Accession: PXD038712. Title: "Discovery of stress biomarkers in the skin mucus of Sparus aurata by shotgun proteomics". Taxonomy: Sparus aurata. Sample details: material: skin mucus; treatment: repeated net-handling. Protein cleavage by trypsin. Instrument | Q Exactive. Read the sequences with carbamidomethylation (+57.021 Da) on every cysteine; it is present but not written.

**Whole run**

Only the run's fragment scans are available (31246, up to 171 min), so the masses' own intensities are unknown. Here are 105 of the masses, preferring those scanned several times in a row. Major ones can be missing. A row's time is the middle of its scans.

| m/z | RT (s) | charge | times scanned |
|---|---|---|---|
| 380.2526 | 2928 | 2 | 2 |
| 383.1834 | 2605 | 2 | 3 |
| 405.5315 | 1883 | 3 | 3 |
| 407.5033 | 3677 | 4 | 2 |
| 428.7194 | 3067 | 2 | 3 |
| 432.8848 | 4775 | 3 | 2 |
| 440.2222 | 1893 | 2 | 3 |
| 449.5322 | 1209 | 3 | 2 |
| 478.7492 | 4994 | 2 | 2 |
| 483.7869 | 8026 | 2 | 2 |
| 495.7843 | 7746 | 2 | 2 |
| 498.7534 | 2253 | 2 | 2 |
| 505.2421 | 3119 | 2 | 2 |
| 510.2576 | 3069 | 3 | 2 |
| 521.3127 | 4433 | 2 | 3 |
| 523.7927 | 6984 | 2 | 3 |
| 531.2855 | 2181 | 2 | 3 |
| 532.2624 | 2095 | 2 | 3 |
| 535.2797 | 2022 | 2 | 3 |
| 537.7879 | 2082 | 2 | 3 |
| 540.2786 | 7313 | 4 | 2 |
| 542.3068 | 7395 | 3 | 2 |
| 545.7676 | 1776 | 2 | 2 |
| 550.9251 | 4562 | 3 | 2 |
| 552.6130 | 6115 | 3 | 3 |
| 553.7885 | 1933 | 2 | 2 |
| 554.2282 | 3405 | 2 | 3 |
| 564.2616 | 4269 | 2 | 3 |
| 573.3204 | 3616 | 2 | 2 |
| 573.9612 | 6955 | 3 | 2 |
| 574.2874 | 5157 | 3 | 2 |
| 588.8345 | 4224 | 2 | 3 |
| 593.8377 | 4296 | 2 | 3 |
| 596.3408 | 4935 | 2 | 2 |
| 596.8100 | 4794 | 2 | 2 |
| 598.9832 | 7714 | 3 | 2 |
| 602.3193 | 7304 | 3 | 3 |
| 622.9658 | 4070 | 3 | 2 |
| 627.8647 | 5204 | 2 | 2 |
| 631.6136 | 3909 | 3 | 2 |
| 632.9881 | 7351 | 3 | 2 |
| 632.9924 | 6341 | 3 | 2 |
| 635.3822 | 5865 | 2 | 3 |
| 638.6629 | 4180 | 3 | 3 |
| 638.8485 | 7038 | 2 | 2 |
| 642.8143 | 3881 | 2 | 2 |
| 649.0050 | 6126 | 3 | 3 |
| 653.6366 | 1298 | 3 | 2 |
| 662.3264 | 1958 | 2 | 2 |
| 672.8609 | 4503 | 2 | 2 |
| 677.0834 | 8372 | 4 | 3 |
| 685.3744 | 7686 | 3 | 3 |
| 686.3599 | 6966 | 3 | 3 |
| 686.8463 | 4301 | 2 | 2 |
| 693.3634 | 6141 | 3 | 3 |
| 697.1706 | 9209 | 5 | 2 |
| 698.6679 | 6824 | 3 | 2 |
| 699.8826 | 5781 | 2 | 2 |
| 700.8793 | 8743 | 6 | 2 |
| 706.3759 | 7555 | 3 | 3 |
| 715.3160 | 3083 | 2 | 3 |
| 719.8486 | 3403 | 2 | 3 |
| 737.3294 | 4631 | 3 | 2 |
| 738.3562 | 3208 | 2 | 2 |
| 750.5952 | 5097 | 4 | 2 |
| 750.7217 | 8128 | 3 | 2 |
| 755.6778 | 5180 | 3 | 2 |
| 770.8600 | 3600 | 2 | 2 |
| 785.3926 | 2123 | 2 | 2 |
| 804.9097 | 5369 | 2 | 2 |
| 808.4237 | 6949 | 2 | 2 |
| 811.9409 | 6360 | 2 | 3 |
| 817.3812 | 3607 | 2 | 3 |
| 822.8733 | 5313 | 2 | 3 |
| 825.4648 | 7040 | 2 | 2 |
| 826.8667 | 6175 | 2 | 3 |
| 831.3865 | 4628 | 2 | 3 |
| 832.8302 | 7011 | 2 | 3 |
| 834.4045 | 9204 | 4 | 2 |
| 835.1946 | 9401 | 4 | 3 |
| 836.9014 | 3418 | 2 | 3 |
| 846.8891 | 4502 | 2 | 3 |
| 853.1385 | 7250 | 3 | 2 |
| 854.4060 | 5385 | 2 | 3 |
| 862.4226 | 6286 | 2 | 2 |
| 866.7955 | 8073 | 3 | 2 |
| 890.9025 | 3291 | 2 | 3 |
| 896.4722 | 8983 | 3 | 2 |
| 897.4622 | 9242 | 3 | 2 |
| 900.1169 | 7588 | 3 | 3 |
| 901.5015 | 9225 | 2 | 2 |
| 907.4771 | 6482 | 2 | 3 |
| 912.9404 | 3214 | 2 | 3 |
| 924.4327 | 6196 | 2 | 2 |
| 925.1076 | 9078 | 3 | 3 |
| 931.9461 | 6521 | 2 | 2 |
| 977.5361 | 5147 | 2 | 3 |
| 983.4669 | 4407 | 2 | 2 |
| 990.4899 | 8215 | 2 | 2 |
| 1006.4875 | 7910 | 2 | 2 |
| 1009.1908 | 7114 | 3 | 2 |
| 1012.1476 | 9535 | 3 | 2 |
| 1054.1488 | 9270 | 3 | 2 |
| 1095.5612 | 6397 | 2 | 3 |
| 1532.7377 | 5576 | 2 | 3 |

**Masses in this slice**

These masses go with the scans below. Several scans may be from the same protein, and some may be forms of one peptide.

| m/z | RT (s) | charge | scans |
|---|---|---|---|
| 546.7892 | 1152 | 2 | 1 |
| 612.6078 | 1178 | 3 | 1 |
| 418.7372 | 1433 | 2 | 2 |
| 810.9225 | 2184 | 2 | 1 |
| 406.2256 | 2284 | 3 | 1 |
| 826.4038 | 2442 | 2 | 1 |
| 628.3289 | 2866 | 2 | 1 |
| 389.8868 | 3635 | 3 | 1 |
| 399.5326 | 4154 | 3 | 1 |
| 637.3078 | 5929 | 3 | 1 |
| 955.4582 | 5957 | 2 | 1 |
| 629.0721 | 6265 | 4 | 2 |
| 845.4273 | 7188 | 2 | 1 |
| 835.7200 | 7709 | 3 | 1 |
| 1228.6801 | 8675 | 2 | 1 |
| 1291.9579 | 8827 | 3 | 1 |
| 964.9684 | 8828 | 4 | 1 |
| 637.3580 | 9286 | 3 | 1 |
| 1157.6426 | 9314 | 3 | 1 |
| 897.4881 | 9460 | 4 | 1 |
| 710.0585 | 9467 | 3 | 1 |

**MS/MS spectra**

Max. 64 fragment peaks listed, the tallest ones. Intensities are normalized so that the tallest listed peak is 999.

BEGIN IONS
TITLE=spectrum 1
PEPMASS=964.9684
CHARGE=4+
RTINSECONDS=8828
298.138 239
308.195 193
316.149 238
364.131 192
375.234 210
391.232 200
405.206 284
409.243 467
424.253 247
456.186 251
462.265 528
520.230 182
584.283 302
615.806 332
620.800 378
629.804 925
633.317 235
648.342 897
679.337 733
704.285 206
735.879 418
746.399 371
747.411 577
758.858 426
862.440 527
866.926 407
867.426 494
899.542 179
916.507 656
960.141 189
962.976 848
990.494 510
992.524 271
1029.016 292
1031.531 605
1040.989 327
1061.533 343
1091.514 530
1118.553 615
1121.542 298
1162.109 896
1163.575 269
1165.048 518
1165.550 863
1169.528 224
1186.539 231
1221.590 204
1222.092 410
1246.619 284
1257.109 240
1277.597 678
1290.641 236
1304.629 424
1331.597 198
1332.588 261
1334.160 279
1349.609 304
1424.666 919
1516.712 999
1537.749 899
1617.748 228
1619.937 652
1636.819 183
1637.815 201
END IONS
Peak identities:
m/z 375.234: y3
m/z 462.265: y4
m/z 648.342: y5
m/z 747.411: y6
m/z 862.440: y7
m/z 990.494: y8
m/z 1061.533: y9
m/z 1118.553: y10
m/z 1304.629: y11
m/z 1516.712: y13
m/z 758.858: y13²⁺
m/z 1617.748: y14
m/z 962.976: y17²⁺
m/z 1186.539: b13
m/z 1349.609: b14
m/z 1169.528: b13-NH3
m/z 1331.597: b14-H2O
m/z 1332.588: b14-NH3
m/z 308.195: internal PPL
m/z 409.243: internal PPLT
m/z 424.253: internal PVIN
m/z 456.186: internal PDWG
m/z 584.283: internal PVINC
ID: SNGLGPVMSGNTAYPVINCPPLTPDWGAQDVWSSLR
Estimated confidence: highly likely

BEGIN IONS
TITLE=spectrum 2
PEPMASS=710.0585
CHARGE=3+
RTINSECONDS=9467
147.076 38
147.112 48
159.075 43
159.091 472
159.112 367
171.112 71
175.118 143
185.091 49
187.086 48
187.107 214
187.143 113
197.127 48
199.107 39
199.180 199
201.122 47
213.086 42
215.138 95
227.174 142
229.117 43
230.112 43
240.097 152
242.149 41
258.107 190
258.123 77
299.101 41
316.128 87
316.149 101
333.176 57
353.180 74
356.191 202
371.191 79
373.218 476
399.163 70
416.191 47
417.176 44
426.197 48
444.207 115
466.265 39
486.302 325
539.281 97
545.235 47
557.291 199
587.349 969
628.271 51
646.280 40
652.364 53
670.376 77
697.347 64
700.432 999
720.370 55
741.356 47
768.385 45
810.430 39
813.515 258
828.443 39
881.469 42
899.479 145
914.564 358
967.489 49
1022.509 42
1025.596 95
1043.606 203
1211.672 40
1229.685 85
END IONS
Peak identities:
m/z 175.118: y1
m/z 373.218: y3
m/z 486.302: y4
m/z 587.349: y5
m/z 700.432: y6
m/z 813.515: y7
m/z 914.564: y8
m/z 1043.606: y9
m/z 1229.685: y10
m/z 187.107: b2
m/z 316.149: b3
m/z 444.207: b4
m/z 557.291: b5
m/z 670.376: b6
m/z 828.443: b8
m/z 899.479: b9
m/z 356.191: y3-NH3
m/z 1025.596: y9-H2O
m/z 1211.672: y10-H2O
m/z 426.197: b4-H2O
m/z 539.281: b5-H2O
m/z 652.364: b6-H2O
m/z 810.430: b8-H2O
m/z 881.469: b9-H2O
m/z 159.112: a2
m/z 159.075: internal SA
m/z 171.112: internal PT-CO
m/z 187.143: internal TL-CO
m/z 197.127: internal TL-H2O
m/z 199.107: internal PT
m/z 199.180: internal LI-CO
m/z 201.122: internal IS
m/z 215.138: internal TL
m/z 227.174: internal LI
m/z 229.117: internal VE
m/z 230.112: internal SAA
m/z 240.097: internal EQ-H2O
m/z 242.149: internal QL
m/z 258.107: internal EQ
m/z 258.123: internal AW
m/z 316.128: internal WE
m/z 353.180: internal EQL-H2O
m/z 371.191: internal EQL
m/z 399.163: internal WET-H2O
m/z 416.191: internal SAAW
m/z 417.176: internal WET
m/z 159.091: W immonium
ID: SVEQLISAAWETLITLPTR
Estimated confidence: almost certain

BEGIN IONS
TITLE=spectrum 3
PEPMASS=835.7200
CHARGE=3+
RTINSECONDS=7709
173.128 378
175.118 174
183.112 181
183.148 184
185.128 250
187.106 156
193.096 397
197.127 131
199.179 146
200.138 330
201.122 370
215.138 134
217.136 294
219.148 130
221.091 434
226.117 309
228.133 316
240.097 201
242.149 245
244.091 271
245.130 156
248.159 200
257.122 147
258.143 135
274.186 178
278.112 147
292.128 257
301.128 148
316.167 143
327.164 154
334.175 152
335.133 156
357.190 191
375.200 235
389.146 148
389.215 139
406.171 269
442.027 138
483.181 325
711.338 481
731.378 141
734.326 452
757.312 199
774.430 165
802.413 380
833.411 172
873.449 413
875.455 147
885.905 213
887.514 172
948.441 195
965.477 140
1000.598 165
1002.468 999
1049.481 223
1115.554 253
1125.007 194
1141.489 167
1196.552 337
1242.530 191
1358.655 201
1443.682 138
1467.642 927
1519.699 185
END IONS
Peak identities:
m/z 711.338: y6
m/z 1141.489: y9
m/z 1242.530: y10
m/z 1467.642: y12
m/z 734.326: y12²⁺
m/z 221.091: b2
m/z 334.175: b3
m/z 316.167: b3-H2O
m/z 193.096: a2
m/z 242.149: internal GAI
m/z 292.128: internal YGA
m/z 327.164: internal PQT
m/z 335.133: internal NYG
m/z 406.171: internal NYGA
m/z 757.312: internal PQTWED
ID: GYIWNYGAIPQTWEDPNHTDK
Estimated confidence: highly likely

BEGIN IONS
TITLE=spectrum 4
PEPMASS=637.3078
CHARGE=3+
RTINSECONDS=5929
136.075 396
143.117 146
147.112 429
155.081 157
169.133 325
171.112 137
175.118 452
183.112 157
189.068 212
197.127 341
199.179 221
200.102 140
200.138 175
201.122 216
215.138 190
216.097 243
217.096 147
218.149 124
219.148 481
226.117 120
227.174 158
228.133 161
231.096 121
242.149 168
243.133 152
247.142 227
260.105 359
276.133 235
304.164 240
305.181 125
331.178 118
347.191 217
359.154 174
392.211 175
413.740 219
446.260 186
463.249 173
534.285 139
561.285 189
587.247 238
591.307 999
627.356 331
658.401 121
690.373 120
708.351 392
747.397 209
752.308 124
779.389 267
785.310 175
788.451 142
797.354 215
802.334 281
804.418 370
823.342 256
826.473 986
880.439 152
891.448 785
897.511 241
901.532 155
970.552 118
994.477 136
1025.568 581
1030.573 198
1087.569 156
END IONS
Peak identities:
m/z 147.112: y1
m/z 218.149: y2
m/z 305.181: y3
m/z 392.211: y4
m/z 463.249: y5
m/z 534.285: y6
m/z 591.307: y7
m/z 690.373: y8
m/z 747.397: y9
m/z 804.418: y10
m/z 891.448: y11
m/z 1087.569: y13
m/z 189.068: b2
m/z 260.105: b3
m/z 752.308: b7
m/z 823.342: b8
m/z 200.138: y2-H2O
m/z 201.122: y2-NH3
m/z 200.102: internal GAA
m/z 228.133: internal GAV
ID: MGAVFMDAPVSGGVGAASSAK
Estimated confidence: almost certain

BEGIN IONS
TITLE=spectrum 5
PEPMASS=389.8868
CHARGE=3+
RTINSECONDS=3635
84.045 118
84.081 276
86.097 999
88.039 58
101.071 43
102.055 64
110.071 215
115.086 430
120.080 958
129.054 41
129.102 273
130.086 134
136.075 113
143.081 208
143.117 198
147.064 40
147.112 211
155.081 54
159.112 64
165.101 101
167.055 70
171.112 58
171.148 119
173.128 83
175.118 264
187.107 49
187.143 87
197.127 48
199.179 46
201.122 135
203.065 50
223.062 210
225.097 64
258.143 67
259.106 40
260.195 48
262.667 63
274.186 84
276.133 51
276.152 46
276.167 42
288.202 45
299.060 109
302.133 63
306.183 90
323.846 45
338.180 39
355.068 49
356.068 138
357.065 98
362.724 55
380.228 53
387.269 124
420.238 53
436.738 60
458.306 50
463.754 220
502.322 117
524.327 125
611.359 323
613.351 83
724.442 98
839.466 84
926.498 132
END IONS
Peak identities:
m/z 175.118: y1
m/z 274.186: y2
m/z 387.269: y3
m/z 524.327: y4
m/z 262.667: y4²⁺
m/z 611.359: y5
m/z 306.183: y5²⁺
m/z 724.442: y6
m/z 362.724: y6²⁺
m/z 839.466: y7
m/z 420.238: y7²⁺
m/z 926.498: y8
m/z 463.754: y8²⁺
m/z 143.081: b2
m/z 115.086: a2
m/z 143.117: internal AV-CO
m/z 159.112: internal VS-CO
m/z 171.112: internal AV
m/z 173.128: internal IS-CO
m/z 187.107: internal VS
m/z 201.122: internal IS
m/z 203.065: internal SD
m/z 225.097: internal SH
m/z 258.143: internal AVS
m/z 302.133: internal VSD
m/z 338.180: internal ISH
m/z 86.097: L/I immonium
m/z 88.039: D immonium
m/z 110.071: H immonium
ID: AAVSDISHLVR
Estimated confidence: almost certain

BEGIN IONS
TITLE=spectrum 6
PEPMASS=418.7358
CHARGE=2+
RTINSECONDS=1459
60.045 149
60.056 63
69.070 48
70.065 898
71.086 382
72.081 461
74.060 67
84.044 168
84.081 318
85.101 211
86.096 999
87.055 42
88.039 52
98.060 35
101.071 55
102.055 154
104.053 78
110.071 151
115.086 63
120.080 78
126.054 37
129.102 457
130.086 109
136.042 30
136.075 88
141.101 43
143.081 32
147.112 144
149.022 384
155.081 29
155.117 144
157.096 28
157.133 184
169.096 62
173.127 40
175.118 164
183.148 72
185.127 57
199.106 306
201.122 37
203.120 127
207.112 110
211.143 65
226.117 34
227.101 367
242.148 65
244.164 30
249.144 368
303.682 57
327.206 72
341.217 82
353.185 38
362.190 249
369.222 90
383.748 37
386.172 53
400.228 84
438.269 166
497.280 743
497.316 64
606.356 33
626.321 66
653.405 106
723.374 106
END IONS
Peak identities:
m/z 175.118: y1
m/z 400.228: y3
m/z 497.280: y4
m/z 249.144: y4²⁺
m/z 626.321: y5
m/z 723.374: y6
m/z 362.190: y6²⁺
m/z 211.143: b2
m/z 353.185: y6-H2O²⁺
m/z 183.148: a2
m/z 70.065: P immonium
m/z 84.044: E-H2O immonium
m/z 86.096: L/I immonium
m/z 101.071: Q immonium
m/z 102.055: E immonium
ID: IPEPPQR
Estimated confidence: almost certain

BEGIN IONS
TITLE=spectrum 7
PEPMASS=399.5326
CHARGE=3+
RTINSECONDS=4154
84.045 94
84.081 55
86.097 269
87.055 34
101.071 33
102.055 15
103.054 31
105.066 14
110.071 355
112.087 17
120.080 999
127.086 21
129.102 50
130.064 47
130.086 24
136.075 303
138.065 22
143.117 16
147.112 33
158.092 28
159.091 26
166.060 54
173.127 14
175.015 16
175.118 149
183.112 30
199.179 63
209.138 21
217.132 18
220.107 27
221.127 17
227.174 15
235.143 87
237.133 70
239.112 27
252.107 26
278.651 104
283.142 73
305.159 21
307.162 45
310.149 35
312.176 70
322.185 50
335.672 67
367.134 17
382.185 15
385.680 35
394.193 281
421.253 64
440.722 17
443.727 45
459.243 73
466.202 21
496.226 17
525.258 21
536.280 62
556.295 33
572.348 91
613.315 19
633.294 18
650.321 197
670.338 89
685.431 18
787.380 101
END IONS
Peak identities:
m/z 175.118: y1
m/z 322.185: y2
m/z 421.253: y3
m/z 536.280: y4
m/z 650.321: y5
m/z 787.380: y6
m/z 394.193: y6²⁺
m/z 443.727: y7²⁺
m/z 525.258: y8²⁺
m/z 158.092: y1-NH3
m/z 305.159: y2-NH3
m/z 633.294: y5-NH3
m/z 385.680: y6-NH3²⁺
m/z 283.142: a2
m/z 209.138: internal VH-CO
m/z 237.133: internal VH
m/z 252.107: internal HN
m/z 367.134: internal HND
m/z 466.202: internal VHND
m/z 87.055: N immonium
m/z 110.071: H immonium
m/z 112.087: R-NH3 immonium
m/z 120.080: F immonium
m/z 136.075: Y immonium
ID: FYVHNDVFR
Estimated confidence: almost certain

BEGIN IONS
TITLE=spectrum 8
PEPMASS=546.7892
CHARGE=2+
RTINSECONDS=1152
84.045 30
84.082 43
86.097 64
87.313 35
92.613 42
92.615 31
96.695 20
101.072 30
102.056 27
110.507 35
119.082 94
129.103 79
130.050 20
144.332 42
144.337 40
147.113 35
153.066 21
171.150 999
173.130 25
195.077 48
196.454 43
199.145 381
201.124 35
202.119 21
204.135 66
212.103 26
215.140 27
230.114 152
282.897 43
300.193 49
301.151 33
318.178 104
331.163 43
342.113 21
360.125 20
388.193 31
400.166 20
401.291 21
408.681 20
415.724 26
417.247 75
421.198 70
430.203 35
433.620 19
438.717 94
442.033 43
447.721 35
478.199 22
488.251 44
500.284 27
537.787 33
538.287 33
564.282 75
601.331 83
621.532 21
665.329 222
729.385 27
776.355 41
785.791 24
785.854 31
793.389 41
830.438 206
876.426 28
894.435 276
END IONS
Peak identities:
m/z 147.113: y1
m/z 204.135: y2
m/z 318.178: y3
m/z 417.247: y4
m/z 564.282: y5
m/z 665.329: y6
m/z 793.389: y7
m/z 894.435: y8
m/z 447.721: y8²⁺
m/z 199.145: b2
m/z 300.193: b3
m/z 129.103: y1-H2O
m/z 301.151: y3-NH3
m/z 500.284: y5-CH4SO
m/z 601.331: y6-CH4SO
m/z 776.355: y7-NH3
m/z 388.193: y7-H2O²⁺
m/z 830.438: y8-CH4SO
m/z 876.426: y8-H2O
m/z 415.724: y8-CH4SO²⁺
m/z 438.717: y8-H2O²⁺
m/z 488.251: y9-H2O²⁺
m/z 171.150: a2
m/z 537.787: prec-H2O²⁺
m/z 173.130: internal VT-CO
m/z 201.124: internal VT
m/z 202.119: internal TQ-CO
m/z 212.103: internal TQ-H2O
m/z 230.114: internal TQ
m/z 331.163: internal TQT
m/z 478.199: internal TQTM(+15.99)
m/z 84.045: Q-NH3 immonium
m/z 84.082: K-NH3 immonium
m/z 101.072: Q immonium
m/z 538.287: prec-H2O²⁺ iso1
ID: VVTQTM(+15.99)VNGK
Estimated confidence: almost certain

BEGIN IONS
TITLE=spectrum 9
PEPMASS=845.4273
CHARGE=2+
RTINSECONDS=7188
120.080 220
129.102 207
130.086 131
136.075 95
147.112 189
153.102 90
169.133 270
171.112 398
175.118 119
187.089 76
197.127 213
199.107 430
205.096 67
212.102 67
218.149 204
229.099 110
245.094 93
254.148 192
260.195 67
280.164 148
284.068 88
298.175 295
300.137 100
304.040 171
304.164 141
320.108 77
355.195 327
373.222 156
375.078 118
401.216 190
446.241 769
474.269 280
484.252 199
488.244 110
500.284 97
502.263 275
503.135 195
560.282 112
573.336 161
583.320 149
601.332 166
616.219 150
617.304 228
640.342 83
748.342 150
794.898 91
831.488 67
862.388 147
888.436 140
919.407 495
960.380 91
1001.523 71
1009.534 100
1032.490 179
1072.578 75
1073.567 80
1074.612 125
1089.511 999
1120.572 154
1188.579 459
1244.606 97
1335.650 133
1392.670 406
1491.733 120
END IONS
Peak identities:
m/z 147.112: y1
m/z 218.149: y2
m/z 446.241: y4
m/z 560.282: y5
m/z 617.304: y6
m/z 748.342: y7
m/z 862.388: y8
m/z 919.407: y9
m/z 1032.490: y10
m/z 1089.511: y11
m/z 1188.579: y12
m/z 1335.650: y13
m/z 1392.670: y14
m/z 1491.733: y15
m/z 794.898: y16²⁺
m/z 199.107: b2
m/z 298.175: b3
m/z 355.195: b4
m/z 502.263: b5
m/z 601.332: b6
m/z 1244.606: b13
m/z 129.102: y1-H2O
m/z 130.086: y1-NH3
m/z 280.164: b3-H2O
m/z 484.252: b5-H2O
m/z 583.320: b6-H2O
m/z 640.342: b7-H2O
m/z 171.112: a2
m/z 474.269: a5
m/z 573.336: a6
m/z 169.133: internal PV-CO
m/z 197.127: internal PV
m/z 205.096: internal GF
m/z 212.102: internal NP
m/z 229.099: internal PM
m/z 254.148: internal PVG
m/z 300.137: internal PMA
m/z 304.164: internal VGF
m/z 401.216: internal PVGF
m/z 500.284: internal PVGFV
m/z 120.080: F immonium
ID: TPVGFVGLGNMGNPMAK
Estimated confidence: almost certain

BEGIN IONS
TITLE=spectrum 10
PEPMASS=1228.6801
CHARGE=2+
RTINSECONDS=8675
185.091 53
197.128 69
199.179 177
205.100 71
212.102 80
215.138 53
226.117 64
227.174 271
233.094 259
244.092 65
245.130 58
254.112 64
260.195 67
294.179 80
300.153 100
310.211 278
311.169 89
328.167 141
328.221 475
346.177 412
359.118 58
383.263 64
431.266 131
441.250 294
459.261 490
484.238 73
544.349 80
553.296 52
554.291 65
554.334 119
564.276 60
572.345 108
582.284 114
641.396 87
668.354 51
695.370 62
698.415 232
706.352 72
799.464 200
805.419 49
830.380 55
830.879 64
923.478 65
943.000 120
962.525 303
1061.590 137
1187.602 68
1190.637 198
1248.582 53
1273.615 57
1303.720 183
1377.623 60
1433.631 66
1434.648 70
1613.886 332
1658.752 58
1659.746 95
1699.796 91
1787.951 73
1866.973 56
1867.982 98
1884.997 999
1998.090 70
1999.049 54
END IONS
Peak identities:
m/z 260.195: y2
m/z 641.396: y6
m/z 698.415: y7
m/z 799.464: y8
m/z 962.525: y9
m/z 1061.590: y10
m/z 1190.637: y11
m/z 1303.720: y12
m/z 1613.886: y15
m/z 1787.951: y17
m/z 1884.997: y18
m/z 943.000: y18²⁺
m/z 1998.090: y19
m/z 227.174: b2
m/z 328.221: b3
m/z 459.261: b4
m/z 572.345: b5
m/z 1866.973: y18-H2O
m/z 1867.982: y18-NH3
m/z 310.211: b3-H2O
m/z 441.250: b4-H2O
m/z 554.334: b5-H2O
m/z 199.179: a2
m/z 431.266: a4
m/z 544.349: a5
m/z 185.091: internal PS
m/z 197.128: internal IT-H2O
m/z 205.100: internal TM-CO
m/z 212.102: internal PN
m/z 215.138: internal IT
m/z 233.094: internal TM
m/z 245.130: internal ML
m/z 311.169: internal PNV
m/z 328.167: internal ITM-H2O
m/z 346.177: internal ITM
m/z 553.296: internal PNVIE
m/z 582.284: internal PSSPNV
ID: IITMLPSSPNVIEVYTGPNGILK
Estimated confidence: almost certain

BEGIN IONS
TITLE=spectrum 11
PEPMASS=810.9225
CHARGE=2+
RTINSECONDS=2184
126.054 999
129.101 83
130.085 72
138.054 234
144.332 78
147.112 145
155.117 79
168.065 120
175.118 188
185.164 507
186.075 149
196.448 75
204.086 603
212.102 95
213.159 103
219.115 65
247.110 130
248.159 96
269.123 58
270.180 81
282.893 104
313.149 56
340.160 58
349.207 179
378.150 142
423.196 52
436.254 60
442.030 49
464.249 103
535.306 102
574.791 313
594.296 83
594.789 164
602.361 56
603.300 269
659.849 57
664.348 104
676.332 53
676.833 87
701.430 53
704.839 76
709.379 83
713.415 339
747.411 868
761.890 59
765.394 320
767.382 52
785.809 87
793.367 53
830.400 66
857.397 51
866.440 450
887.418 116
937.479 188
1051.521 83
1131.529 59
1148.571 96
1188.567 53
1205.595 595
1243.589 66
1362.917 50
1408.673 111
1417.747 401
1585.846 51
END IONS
Peak identities: -
ID: no reliable match

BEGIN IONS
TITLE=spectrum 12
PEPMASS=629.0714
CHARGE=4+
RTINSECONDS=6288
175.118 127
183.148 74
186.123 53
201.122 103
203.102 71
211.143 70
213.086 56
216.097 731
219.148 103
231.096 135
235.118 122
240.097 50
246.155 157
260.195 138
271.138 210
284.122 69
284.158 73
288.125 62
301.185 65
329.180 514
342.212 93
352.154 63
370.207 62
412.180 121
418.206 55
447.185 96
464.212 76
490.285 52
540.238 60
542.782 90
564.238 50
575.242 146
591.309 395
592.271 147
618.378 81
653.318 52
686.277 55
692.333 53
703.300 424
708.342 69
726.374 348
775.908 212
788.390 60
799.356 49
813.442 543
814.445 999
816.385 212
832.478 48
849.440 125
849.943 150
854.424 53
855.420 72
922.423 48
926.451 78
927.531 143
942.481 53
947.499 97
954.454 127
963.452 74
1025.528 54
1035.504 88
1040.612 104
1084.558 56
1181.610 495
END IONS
Peak identities:
m/z 260.195: y2
m/z 490.285: y4
m/z 618.378: y5
m/z 832.478: y7
m/z 947.499: y8
m/z 1084.558: y9
m/z 542.782: y9²⁺
m/z 1181.610: y10
m/z 591.309: y10²⁺
m/z 726.374: y13²⁺
m/z 775.908: y14²⁺
m/z 849.440: y15²⁺
m/z 447.185: b4
m/z 575.242: b5
m/z 703.300: b6
m/z 816.385: b7
m/z 963.452: b8
m/z 1025.528: y18-NH3²⁺
m/z 686.277: b6-NH3
m/z 799.356: b7-NH3
m/z 788.390: a7
m/z 271.138: internal VGN
m/z 284.122: internal PDA
m/z 370.207: internal QQL
m/z 412.180: internal PDAQ
m/z 418.206: internal FVGN
m/z 540.238: internal PDAQQ
m/z 564.238: internal PHDVD
m/z 653.318: internal PDAQQL
m/z 692.333: internal PHDVDK
m/z 849.943: y15²⁺ iso1
ID: YPDAQQLFVGNVPHDVDKTELK
Estimated confidence: almost certain

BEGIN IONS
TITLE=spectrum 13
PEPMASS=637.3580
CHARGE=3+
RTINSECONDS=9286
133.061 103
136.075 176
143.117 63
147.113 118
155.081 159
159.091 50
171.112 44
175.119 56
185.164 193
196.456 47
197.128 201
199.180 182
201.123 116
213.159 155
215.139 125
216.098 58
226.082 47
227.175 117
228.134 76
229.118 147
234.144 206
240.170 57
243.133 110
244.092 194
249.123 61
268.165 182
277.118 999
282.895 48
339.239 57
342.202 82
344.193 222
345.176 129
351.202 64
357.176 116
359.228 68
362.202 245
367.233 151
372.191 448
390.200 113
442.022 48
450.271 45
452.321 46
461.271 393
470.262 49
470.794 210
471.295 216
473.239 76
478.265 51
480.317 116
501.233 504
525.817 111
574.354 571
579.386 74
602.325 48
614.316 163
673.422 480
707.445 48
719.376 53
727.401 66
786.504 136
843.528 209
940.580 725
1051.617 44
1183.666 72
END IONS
Peak identities:
m/z 147.113: y1
m/z 234.144: y2
m/z 362.202: y3
m/z 461.271: y4
m/z 574.354: y5
m/z 673.422: y6
m/z 786.504: y7
m/z 843.528: y8
m/z 940.580: y9
m/z 470.794: y9²⁺
m/z 1183.666: y11
m/z 372.191: b3
m/z 501.233: b4
m/z 614.316: b5
m/z 727.401: b6
m/z 345.176: y3-NH3
m/z 1051.617: y10-NH3
m/z 525.817: y10-H2O²⁺
m/z 197.128: a2
m/z 344.193: a3
m/z 473.239: a4
m/z 143.117: internal GL-CO
m/z 155.081: internal PG
m/z 171.112: internal GL
m/z 185.164: internal LV-CO
m/z 199.180: internal LL-CO
m/z 201.123: internal LD-CO
m/z 213.159: internal LV
m/z 215.139: internal EL-CO
m/z 216.098: internal QS
m/z 227.175: internal LL
m/z 228.134: internal VQ
m/z 229.118: internal LD
m/z 243.133: internal EL
m/z 244.092: internal DQ
m/z 249.123: internal FE-CO
m/z 268.165: internal PGL
m/z 277.118: internal FE
m/z 342.202: internal LLD
m/z 357.176: internal LDQ
m/z 367.233: internal PGLV
m/z 390.200: internal IFE
m/z 470.262: internal LLDQ
m/z 480.317: internal PGLVL
m/z 579.386: internal PGLVLV
m/z 471.295: y9²⁺ iso1
ID: (-17.03)-QIFELLDQPGLVLVQSK
Estimated confidence: almost certain

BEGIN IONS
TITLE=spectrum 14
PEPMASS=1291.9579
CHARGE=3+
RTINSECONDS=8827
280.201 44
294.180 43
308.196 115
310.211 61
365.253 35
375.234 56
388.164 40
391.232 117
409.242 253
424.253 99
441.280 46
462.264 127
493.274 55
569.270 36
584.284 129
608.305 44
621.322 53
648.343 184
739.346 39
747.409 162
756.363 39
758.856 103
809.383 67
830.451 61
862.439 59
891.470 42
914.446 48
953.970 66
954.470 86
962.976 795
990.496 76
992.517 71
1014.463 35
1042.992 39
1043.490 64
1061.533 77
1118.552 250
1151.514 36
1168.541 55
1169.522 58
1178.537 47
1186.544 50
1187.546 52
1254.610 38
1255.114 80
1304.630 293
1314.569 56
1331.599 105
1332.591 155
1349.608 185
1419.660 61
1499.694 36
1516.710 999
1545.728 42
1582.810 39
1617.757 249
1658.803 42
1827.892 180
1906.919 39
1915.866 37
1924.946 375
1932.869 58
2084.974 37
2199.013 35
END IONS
Peak identities:
m/z 375.234: y3
m/z 462.264: y4
m/z 648.343: y5
m/z 747.409: y6
m/z 862.439: y7
m/z 990.496: y8
m/z 1061.533: y9
m/z 1118.552: y10
m/z 1304.630: y11
m/z 1419.660: y12
m/z 1516.710: y13
m/z 758.856: y13²⁺
m/z 1617.757: y14
m/z 809.383: y14²⁺
m/z 1827.892: y16
m/z 914.446: y16²⁺
m/z 1924.946: y17
m/z 962.976: y17²⁺
m/z 2084.974: y18
m/z 1042.992: y18²⁺
m/z 2199.013: y19
m/z 756.363: b8
m/z 1014.463: b11
m/z 1186.544: b13
m/z 1349.608: b14
m/z 1499.694: y13-NH3
m/z 1906.919: y17-H2O
m/z 953.970: y17-H2O²⁺
m/z 954.470: y17-NH3²⁺
m/z 608.305: b7-NH3
m/z 739.346: b8-NH3
m/z 1168.541: b13-H2O
m/z 1169.522: b13-NH3
m/z 1331.599: b14-H2O
m/z 1332.591: b14-NH3
m/z 308.196: internal PPL
m/z 388.164: internal INC
m/z 409.242: internal PPLT
m/z 621.322: internal PPLTPD
m/z 1043.490: y18²⁺ iso1
m/z 1187.546: b13 iso1
ID: SNGLGPVMSGNTAYP(+15.99)VINCPPLTPDWGAQDVWSSLR picked at isotope +1
Estimated confidence: almost certain

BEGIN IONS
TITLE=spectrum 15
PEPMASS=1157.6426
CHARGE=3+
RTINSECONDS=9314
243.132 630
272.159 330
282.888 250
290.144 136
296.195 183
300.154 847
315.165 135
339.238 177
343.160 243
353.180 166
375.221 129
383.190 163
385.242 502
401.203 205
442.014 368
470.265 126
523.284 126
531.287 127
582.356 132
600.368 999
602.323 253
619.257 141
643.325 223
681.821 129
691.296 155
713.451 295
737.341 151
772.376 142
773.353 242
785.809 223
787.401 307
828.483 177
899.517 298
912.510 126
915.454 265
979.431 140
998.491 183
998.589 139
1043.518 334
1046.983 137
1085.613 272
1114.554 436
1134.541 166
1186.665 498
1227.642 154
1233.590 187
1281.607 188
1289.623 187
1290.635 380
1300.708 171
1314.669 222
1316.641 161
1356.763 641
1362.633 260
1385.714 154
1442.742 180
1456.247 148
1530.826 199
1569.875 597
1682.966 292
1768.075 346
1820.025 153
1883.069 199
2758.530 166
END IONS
Peak identities:
m/z 375.221: y3
m/z 600.368: y5
m/z 713.451: y6
m/z 828.483: y7
m/z 899.517: y8
m/z 998.589: y9
m/z 1085.613: y10
m/z 1186.665: y11
m/z 1356.763: y13
m/z 1569.875: y15
m/z 1682.966: y16
m/z 1883.069: y18
m/z 243.132: b2
m/z 300.154: b3
m/z 643.325: b6
m/z 1233.590: b11
m/z 1362.633: b12
m/z 582.356: y5-H2O
m/z 272.159: a3
m/z 315.165: internal SNL
m/z 339.238: internal IPK
m/z 401.203: internal EGIT
ID: IEGITEEFSNLELLSLINVGLTSVADIPKLDK
Estimated confidence: highly likely

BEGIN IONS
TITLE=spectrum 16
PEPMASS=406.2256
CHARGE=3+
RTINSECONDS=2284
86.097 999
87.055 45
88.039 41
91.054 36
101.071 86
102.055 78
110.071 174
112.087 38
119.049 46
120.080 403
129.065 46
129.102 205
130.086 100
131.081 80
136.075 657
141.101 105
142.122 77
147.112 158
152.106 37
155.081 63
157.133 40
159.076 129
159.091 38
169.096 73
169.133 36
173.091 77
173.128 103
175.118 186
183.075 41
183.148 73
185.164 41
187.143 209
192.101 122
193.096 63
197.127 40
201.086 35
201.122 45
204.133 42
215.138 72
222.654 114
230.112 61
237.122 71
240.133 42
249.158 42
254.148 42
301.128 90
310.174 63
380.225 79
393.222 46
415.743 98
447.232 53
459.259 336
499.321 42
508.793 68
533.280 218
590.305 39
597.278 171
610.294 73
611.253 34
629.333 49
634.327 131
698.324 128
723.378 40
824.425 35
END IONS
Peak identities:
m/z 175.118: y1
m/z 222.654: y3²⁺
m/z 380.225: y6²⁺
m/z 415.743: y7²⁺
m/z 459.259: y8²⁺
m/z 508.793: y9²⁺
m/z 201.086: b2
m/z 629.333: y5-NH3
m/z 183.075: b2-H2O
m/z 102.055: a1
m/z 173.091: a2
m/z 86.097: L/I immonium
m/z 88.039: D immonium
m/z 112.087: R-NH3 immonium
ID: EAVSAISDIRR
Estimated confidence: almost certain

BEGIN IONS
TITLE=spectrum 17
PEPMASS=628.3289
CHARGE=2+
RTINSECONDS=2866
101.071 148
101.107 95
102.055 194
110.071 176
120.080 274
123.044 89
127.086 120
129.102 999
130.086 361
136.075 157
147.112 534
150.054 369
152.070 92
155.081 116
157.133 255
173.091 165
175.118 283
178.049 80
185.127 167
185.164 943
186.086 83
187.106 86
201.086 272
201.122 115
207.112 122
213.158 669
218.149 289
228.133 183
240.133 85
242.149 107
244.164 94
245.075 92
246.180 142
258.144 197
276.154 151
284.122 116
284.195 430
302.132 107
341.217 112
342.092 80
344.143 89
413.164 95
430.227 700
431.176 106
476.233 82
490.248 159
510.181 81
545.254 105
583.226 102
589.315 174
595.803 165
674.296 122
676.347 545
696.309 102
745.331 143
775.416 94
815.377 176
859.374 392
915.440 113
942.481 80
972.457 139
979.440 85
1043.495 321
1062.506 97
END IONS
Peak identities:
m/z 147.112: y1
m/z 218.149: y2
m/z 430.227: y4
m/z 545.254: y5
m/z 674.296: y6
m/z 745.331: y7
m/z 859.374: y8
m/z 972.457: y9
m/z 1043.495: y10
m/z 213.158: b2
m/z 284.195: b3
m/z 129.102: y1-H2O
m/z 130.086: y1-NH3
m/z 201.122: y2-NH3
m/z 185.164: a2
m/z 284.122: internal PDA
m/z 413.164: internal AEDP
m/z 101.107: K immonium
m/z 102.055: E immonium
ID: VIAINAEDPDAK
Estimated confidence: almost certain

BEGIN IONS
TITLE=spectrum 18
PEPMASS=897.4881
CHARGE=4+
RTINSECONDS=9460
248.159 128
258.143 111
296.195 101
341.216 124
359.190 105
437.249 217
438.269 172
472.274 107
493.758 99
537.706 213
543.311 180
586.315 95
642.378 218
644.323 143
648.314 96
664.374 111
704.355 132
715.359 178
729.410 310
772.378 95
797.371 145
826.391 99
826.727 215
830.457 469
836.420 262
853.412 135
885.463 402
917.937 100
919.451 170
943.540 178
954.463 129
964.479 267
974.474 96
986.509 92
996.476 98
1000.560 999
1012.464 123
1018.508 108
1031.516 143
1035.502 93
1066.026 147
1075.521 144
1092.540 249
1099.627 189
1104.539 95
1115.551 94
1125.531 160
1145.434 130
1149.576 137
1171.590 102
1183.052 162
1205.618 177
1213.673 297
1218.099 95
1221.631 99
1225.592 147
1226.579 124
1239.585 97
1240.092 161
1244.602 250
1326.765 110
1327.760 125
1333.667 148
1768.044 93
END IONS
Peak identities:
m/z 472.274: y4
m/z 543.311: y5
m/z 642.378: y6
m/z 729.410: y7
m/z 830.457: y8
m/z 943.540: y9
m/z 1000.560: y10
m/z 1099.627: y11
m/z 1213.673: y12
m/z 1326.765: y13
m/z 586.315: b6
m/z 715.359: b7
m/z 772.378: b8
m/z 885.463: b9
m/z 986.509: b10
m/z 493.758: b10²⁺
m/z 1115.551: b11
m/z 1244.602: b12
m/z 853.412: b16²⁺
m/z 917.937: b17²⁺
m/z 974.474: b18²⁺
m/z 1226.579: b12-H2O
m/z 1066.026: b20-NH3²⁺
m/z 258.143: internal SVA
m/z 341.216: internal LIN
m/z 359.190: internal GLTS
m/z 1327.760: y13 iso1
ID: TGEGKIEGITEEFSNLELLSLINVGLTSVADIPK
Estimated confidence: highly likely

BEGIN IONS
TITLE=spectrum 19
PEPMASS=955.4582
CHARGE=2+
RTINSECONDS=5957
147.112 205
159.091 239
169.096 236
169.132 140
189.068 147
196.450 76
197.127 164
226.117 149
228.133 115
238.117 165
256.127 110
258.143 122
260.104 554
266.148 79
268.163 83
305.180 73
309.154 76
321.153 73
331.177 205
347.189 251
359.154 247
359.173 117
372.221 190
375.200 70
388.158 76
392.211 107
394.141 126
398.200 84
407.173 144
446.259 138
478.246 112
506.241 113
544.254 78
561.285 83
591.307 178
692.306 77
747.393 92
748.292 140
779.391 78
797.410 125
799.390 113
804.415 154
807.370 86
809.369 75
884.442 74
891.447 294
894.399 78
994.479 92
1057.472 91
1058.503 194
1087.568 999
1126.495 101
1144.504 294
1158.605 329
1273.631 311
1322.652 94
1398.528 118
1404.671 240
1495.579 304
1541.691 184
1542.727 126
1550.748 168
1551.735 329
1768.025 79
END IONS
The same neutral mass as scan 4, at another charge and at about the same time. The peaks in common include scan 4's y1, y3, y4, y7, y9, y10, y11 and y13.
Peak identities:
m/z 147.112: y1
m/z 305.180: y3
m/z 392.211: y4
m/z 591.307: y7
m/z 747.393: y9
m/z 804.415: y10
m/z 891.447: y11
m/z 1087.568: y13
m/z 1158.605: y14
m/z 1273.631: y15
m/z 1404.671: y16
m/z 1551.735: y17
m/z 189.068: b2
m/z 260.104: b3
m/z 359.173: b4
m/z 506.241: b5
m/z 331.177: a4
m/z 478.246: a5
m/z 169.096: internal AP
m/z 169.132: internal PV-CO
m/z 197.127: internal PV
m/z 228.133: internal GAV
m/z 268.163: internal APV
m/z 375.200: internal GAVF
m/z 394.141: internal FMD
m/z 398.200: internal PVSGG
ID: MGAVFMDAPVSGGVGAASSAK
Estimated confidence: almost certain

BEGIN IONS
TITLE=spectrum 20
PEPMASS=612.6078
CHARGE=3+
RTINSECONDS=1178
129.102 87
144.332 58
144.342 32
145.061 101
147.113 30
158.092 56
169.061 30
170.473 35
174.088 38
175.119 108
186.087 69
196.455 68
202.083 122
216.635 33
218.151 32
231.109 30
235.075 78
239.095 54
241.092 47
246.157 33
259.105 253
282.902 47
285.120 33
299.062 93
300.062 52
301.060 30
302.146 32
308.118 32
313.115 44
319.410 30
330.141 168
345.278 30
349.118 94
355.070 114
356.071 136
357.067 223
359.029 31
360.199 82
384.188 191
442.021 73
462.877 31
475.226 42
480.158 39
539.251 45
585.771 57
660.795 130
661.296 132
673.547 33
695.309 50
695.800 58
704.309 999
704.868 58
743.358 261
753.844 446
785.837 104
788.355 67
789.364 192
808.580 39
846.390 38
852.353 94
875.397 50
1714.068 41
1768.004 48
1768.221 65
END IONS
Peak identities:
m/z 175.119: y1
m/z 246.157: y2
m/z 360.199: y3
m/z 475.226: y4
m/z 539.251: y9²⁺
m/z 660.795: y11²⁺
m/z 704.309: y12²⁺
m/z 753.844: y13²⁺
m/z 789.364: y14²⁺
m/z 846.390: y15²⁺
m/z 145.061: b2
m/z 259.105: b3
m/z 330.141: b4
m/z 158.092: y1-NH3
m/z 695.309: y12-H2O²⁺
m/z 695.800: y12-NH3²⁺
m/z 241.092: b3-H2O
m/z 313.115: b4-NH3
m/z 231.109: a3
m/z 302.146: a4
m/z 174.088: internal SN-CO
m/z 186.087: internal NA
m/z 202.083: internal SN
m/z 661.296: y11²⁺ iso1
ID: SGNAVSNETSEERDNAR
Estimated confidence: almost certain

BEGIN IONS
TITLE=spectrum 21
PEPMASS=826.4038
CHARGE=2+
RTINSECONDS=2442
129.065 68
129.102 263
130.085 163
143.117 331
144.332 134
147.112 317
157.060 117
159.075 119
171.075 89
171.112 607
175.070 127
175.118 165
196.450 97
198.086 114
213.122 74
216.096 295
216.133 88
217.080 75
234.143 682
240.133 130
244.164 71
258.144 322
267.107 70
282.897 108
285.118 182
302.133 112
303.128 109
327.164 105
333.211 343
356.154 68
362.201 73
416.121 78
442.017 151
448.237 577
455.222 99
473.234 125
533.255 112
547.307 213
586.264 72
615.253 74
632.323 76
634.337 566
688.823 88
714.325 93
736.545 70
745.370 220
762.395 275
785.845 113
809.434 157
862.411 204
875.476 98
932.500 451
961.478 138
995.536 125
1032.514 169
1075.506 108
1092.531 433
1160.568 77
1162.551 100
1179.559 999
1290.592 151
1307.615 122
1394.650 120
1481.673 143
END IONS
Peak identities:
m/z 147.112: y1
m/z 234.143: y2
m/z 333.211: y3
m/z 448.237: y4
m/z 547.307: y5
m/z 634.337: y6
m/z 762.395: y7
m/z 875.476: y8
m/z 932.500: y9
m/z 1092.531: y10
m/z 1179.559: y11
m/z 1307.615: y12
m/z 1394.650: y13
m/z 1481.673: y14
m/z 171.112: b2
m/z 258.144: b3
m/z 473.234: b5
m/z 129.102: y1-H2O
m/z 130.085: y1-NH3
m/z 216.133: y2-H2O
m/z 745.370: y7-NH3
m/z 1075.506: y10-NH3
m/z 1290.592: y12-NH3
m/z 688.823: y13-H2O²⁺
m/z 240.133: b3-H2O
m/z 327.164: b4-H2O
m/z 455.222: b5-H2O
m/z 143.117: a2
m/z 157.060: internal SS-H2O
m/z 159.075: internal AS
m/z 175.070: internal SS
m/z 198.086: internal SQ-H2O
m/z 216.096: internal SQ
m/z 285.118: internal SSQ-H2O
m/z 302.133: internal SVD
m/z 303.128: internal SSQ
ID: VASSQSCGLQSVDVSK
Estimated confidence: almost certain

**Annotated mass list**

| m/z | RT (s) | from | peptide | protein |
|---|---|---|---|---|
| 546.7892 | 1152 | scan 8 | VVTQTM(+15.99)VNGK | si:ch211-243g18.2 |
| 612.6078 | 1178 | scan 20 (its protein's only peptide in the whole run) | SGNAVSNETSEERDNAR | LNX1 (rests on one peptide) |
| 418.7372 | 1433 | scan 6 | IPEPPQR | SEPTIN9 |
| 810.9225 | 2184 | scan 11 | not assigned | - |
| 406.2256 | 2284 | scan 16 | EAVSAISDIRR | ADPGK |
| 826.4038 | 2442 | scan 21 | VASSQSCGLQSVDVSK | ADPGK |
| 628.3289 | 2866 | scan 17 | VIAINAEDPDAK | PPA2 |
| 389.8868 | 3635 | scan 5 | AAVSDISHLVR | NASP |
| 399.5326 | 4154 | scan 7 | FYVHNDVFR | G3BP1 |
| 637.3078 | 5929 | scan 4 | MGAVFMDAPVSGGVGAASSAK | HIBADH |
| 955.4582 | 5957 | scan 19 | MGAVFMDAPVSGGVGAASSAK | HIBADH |
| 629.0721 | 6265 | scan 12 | YPDAQQLFVGNVPHDVDKTELK | G3BP1 |
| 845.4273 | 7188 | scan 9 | TPVGFVGLGNMGNPMAK | HIBADH |
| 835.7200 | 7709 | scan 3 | GYIWNYGAIPQTWEDPNHTDK | PPA2 |
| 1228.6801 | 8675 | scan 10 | IITMLPSSPNVIEVYTGPNGILK | HIBADH |
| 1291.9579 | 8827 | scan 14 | SNGLGPVMSGNTAYP(+15.99)VINCPPLTPDWGAQDVWSSLR picked at isotope +1 | PAICS |
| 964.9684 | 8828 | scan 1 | SNGLGPVMSGNTAYPVINCPPLTPDWGAQDVWSSLR | PAICS |
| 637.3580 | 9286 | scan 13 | (-17.03)-QIFELLDQPGLVLVQSK | PAICS |
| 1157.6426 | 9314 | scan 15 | IEGITEEFSNLELLSLINVGLTSVADIPKLDK | Acidic leucine-rich nuclear phosphoprotein 32 family member (A0A671UQS4) |
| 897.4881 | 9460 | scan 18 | TGEGKIEGITEEFSNLELLSLINVGLTSVADIPK | Acidic leucine-rich nuclear phosphoprotein 32 family member (A0A671UQS4) |
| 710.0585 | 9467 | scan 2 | SVEQLISAAWETLITLPTR | ADPGK |

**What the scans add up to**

- Scans 1, 13 and 14: 2 peptides of PurE domain-containing protein (PAICS, A0A671TYT7). These scans cover residues 634-650 and 946-981 of its 1039 residues.
- Scans 2, 16 and 21: 3 peptides of ADP-dependent glucokinase (ADPGK, A0A671WY91). These scans cover residues 51-69, 279-289 and 409-424 of its 499 residues.
- Scans 3 and 17: 2 peptides of inorganic diphosphatase (PPA2, A0A671X0U5). These scans cover residues 148-168 and 215-226 of its 345 residues.
- Scans 4, 9, 10 and 19: 3 peptides of 3-hydroxyisobutyrate dehydrogenase (HIBADH, A0A671UV77). These scans cover residues 33-49, 92-114 and 143-163 of its 330 residues.
- Scans 7 and 12: 2 peptides of GTPase activating protein (SH3 domain) binding protein 1 (G3BP1, A0A671US19). These scans cover residues 124-132 and 353-374 of its 497 residues.
- Scans 15 and 18: 2 peptides of Acidic leucine-rich nuclear phosphoprotein 32 family member (LOC115590221, A0A671UQS4). These scans cover residues 29-65 of its 254 residues.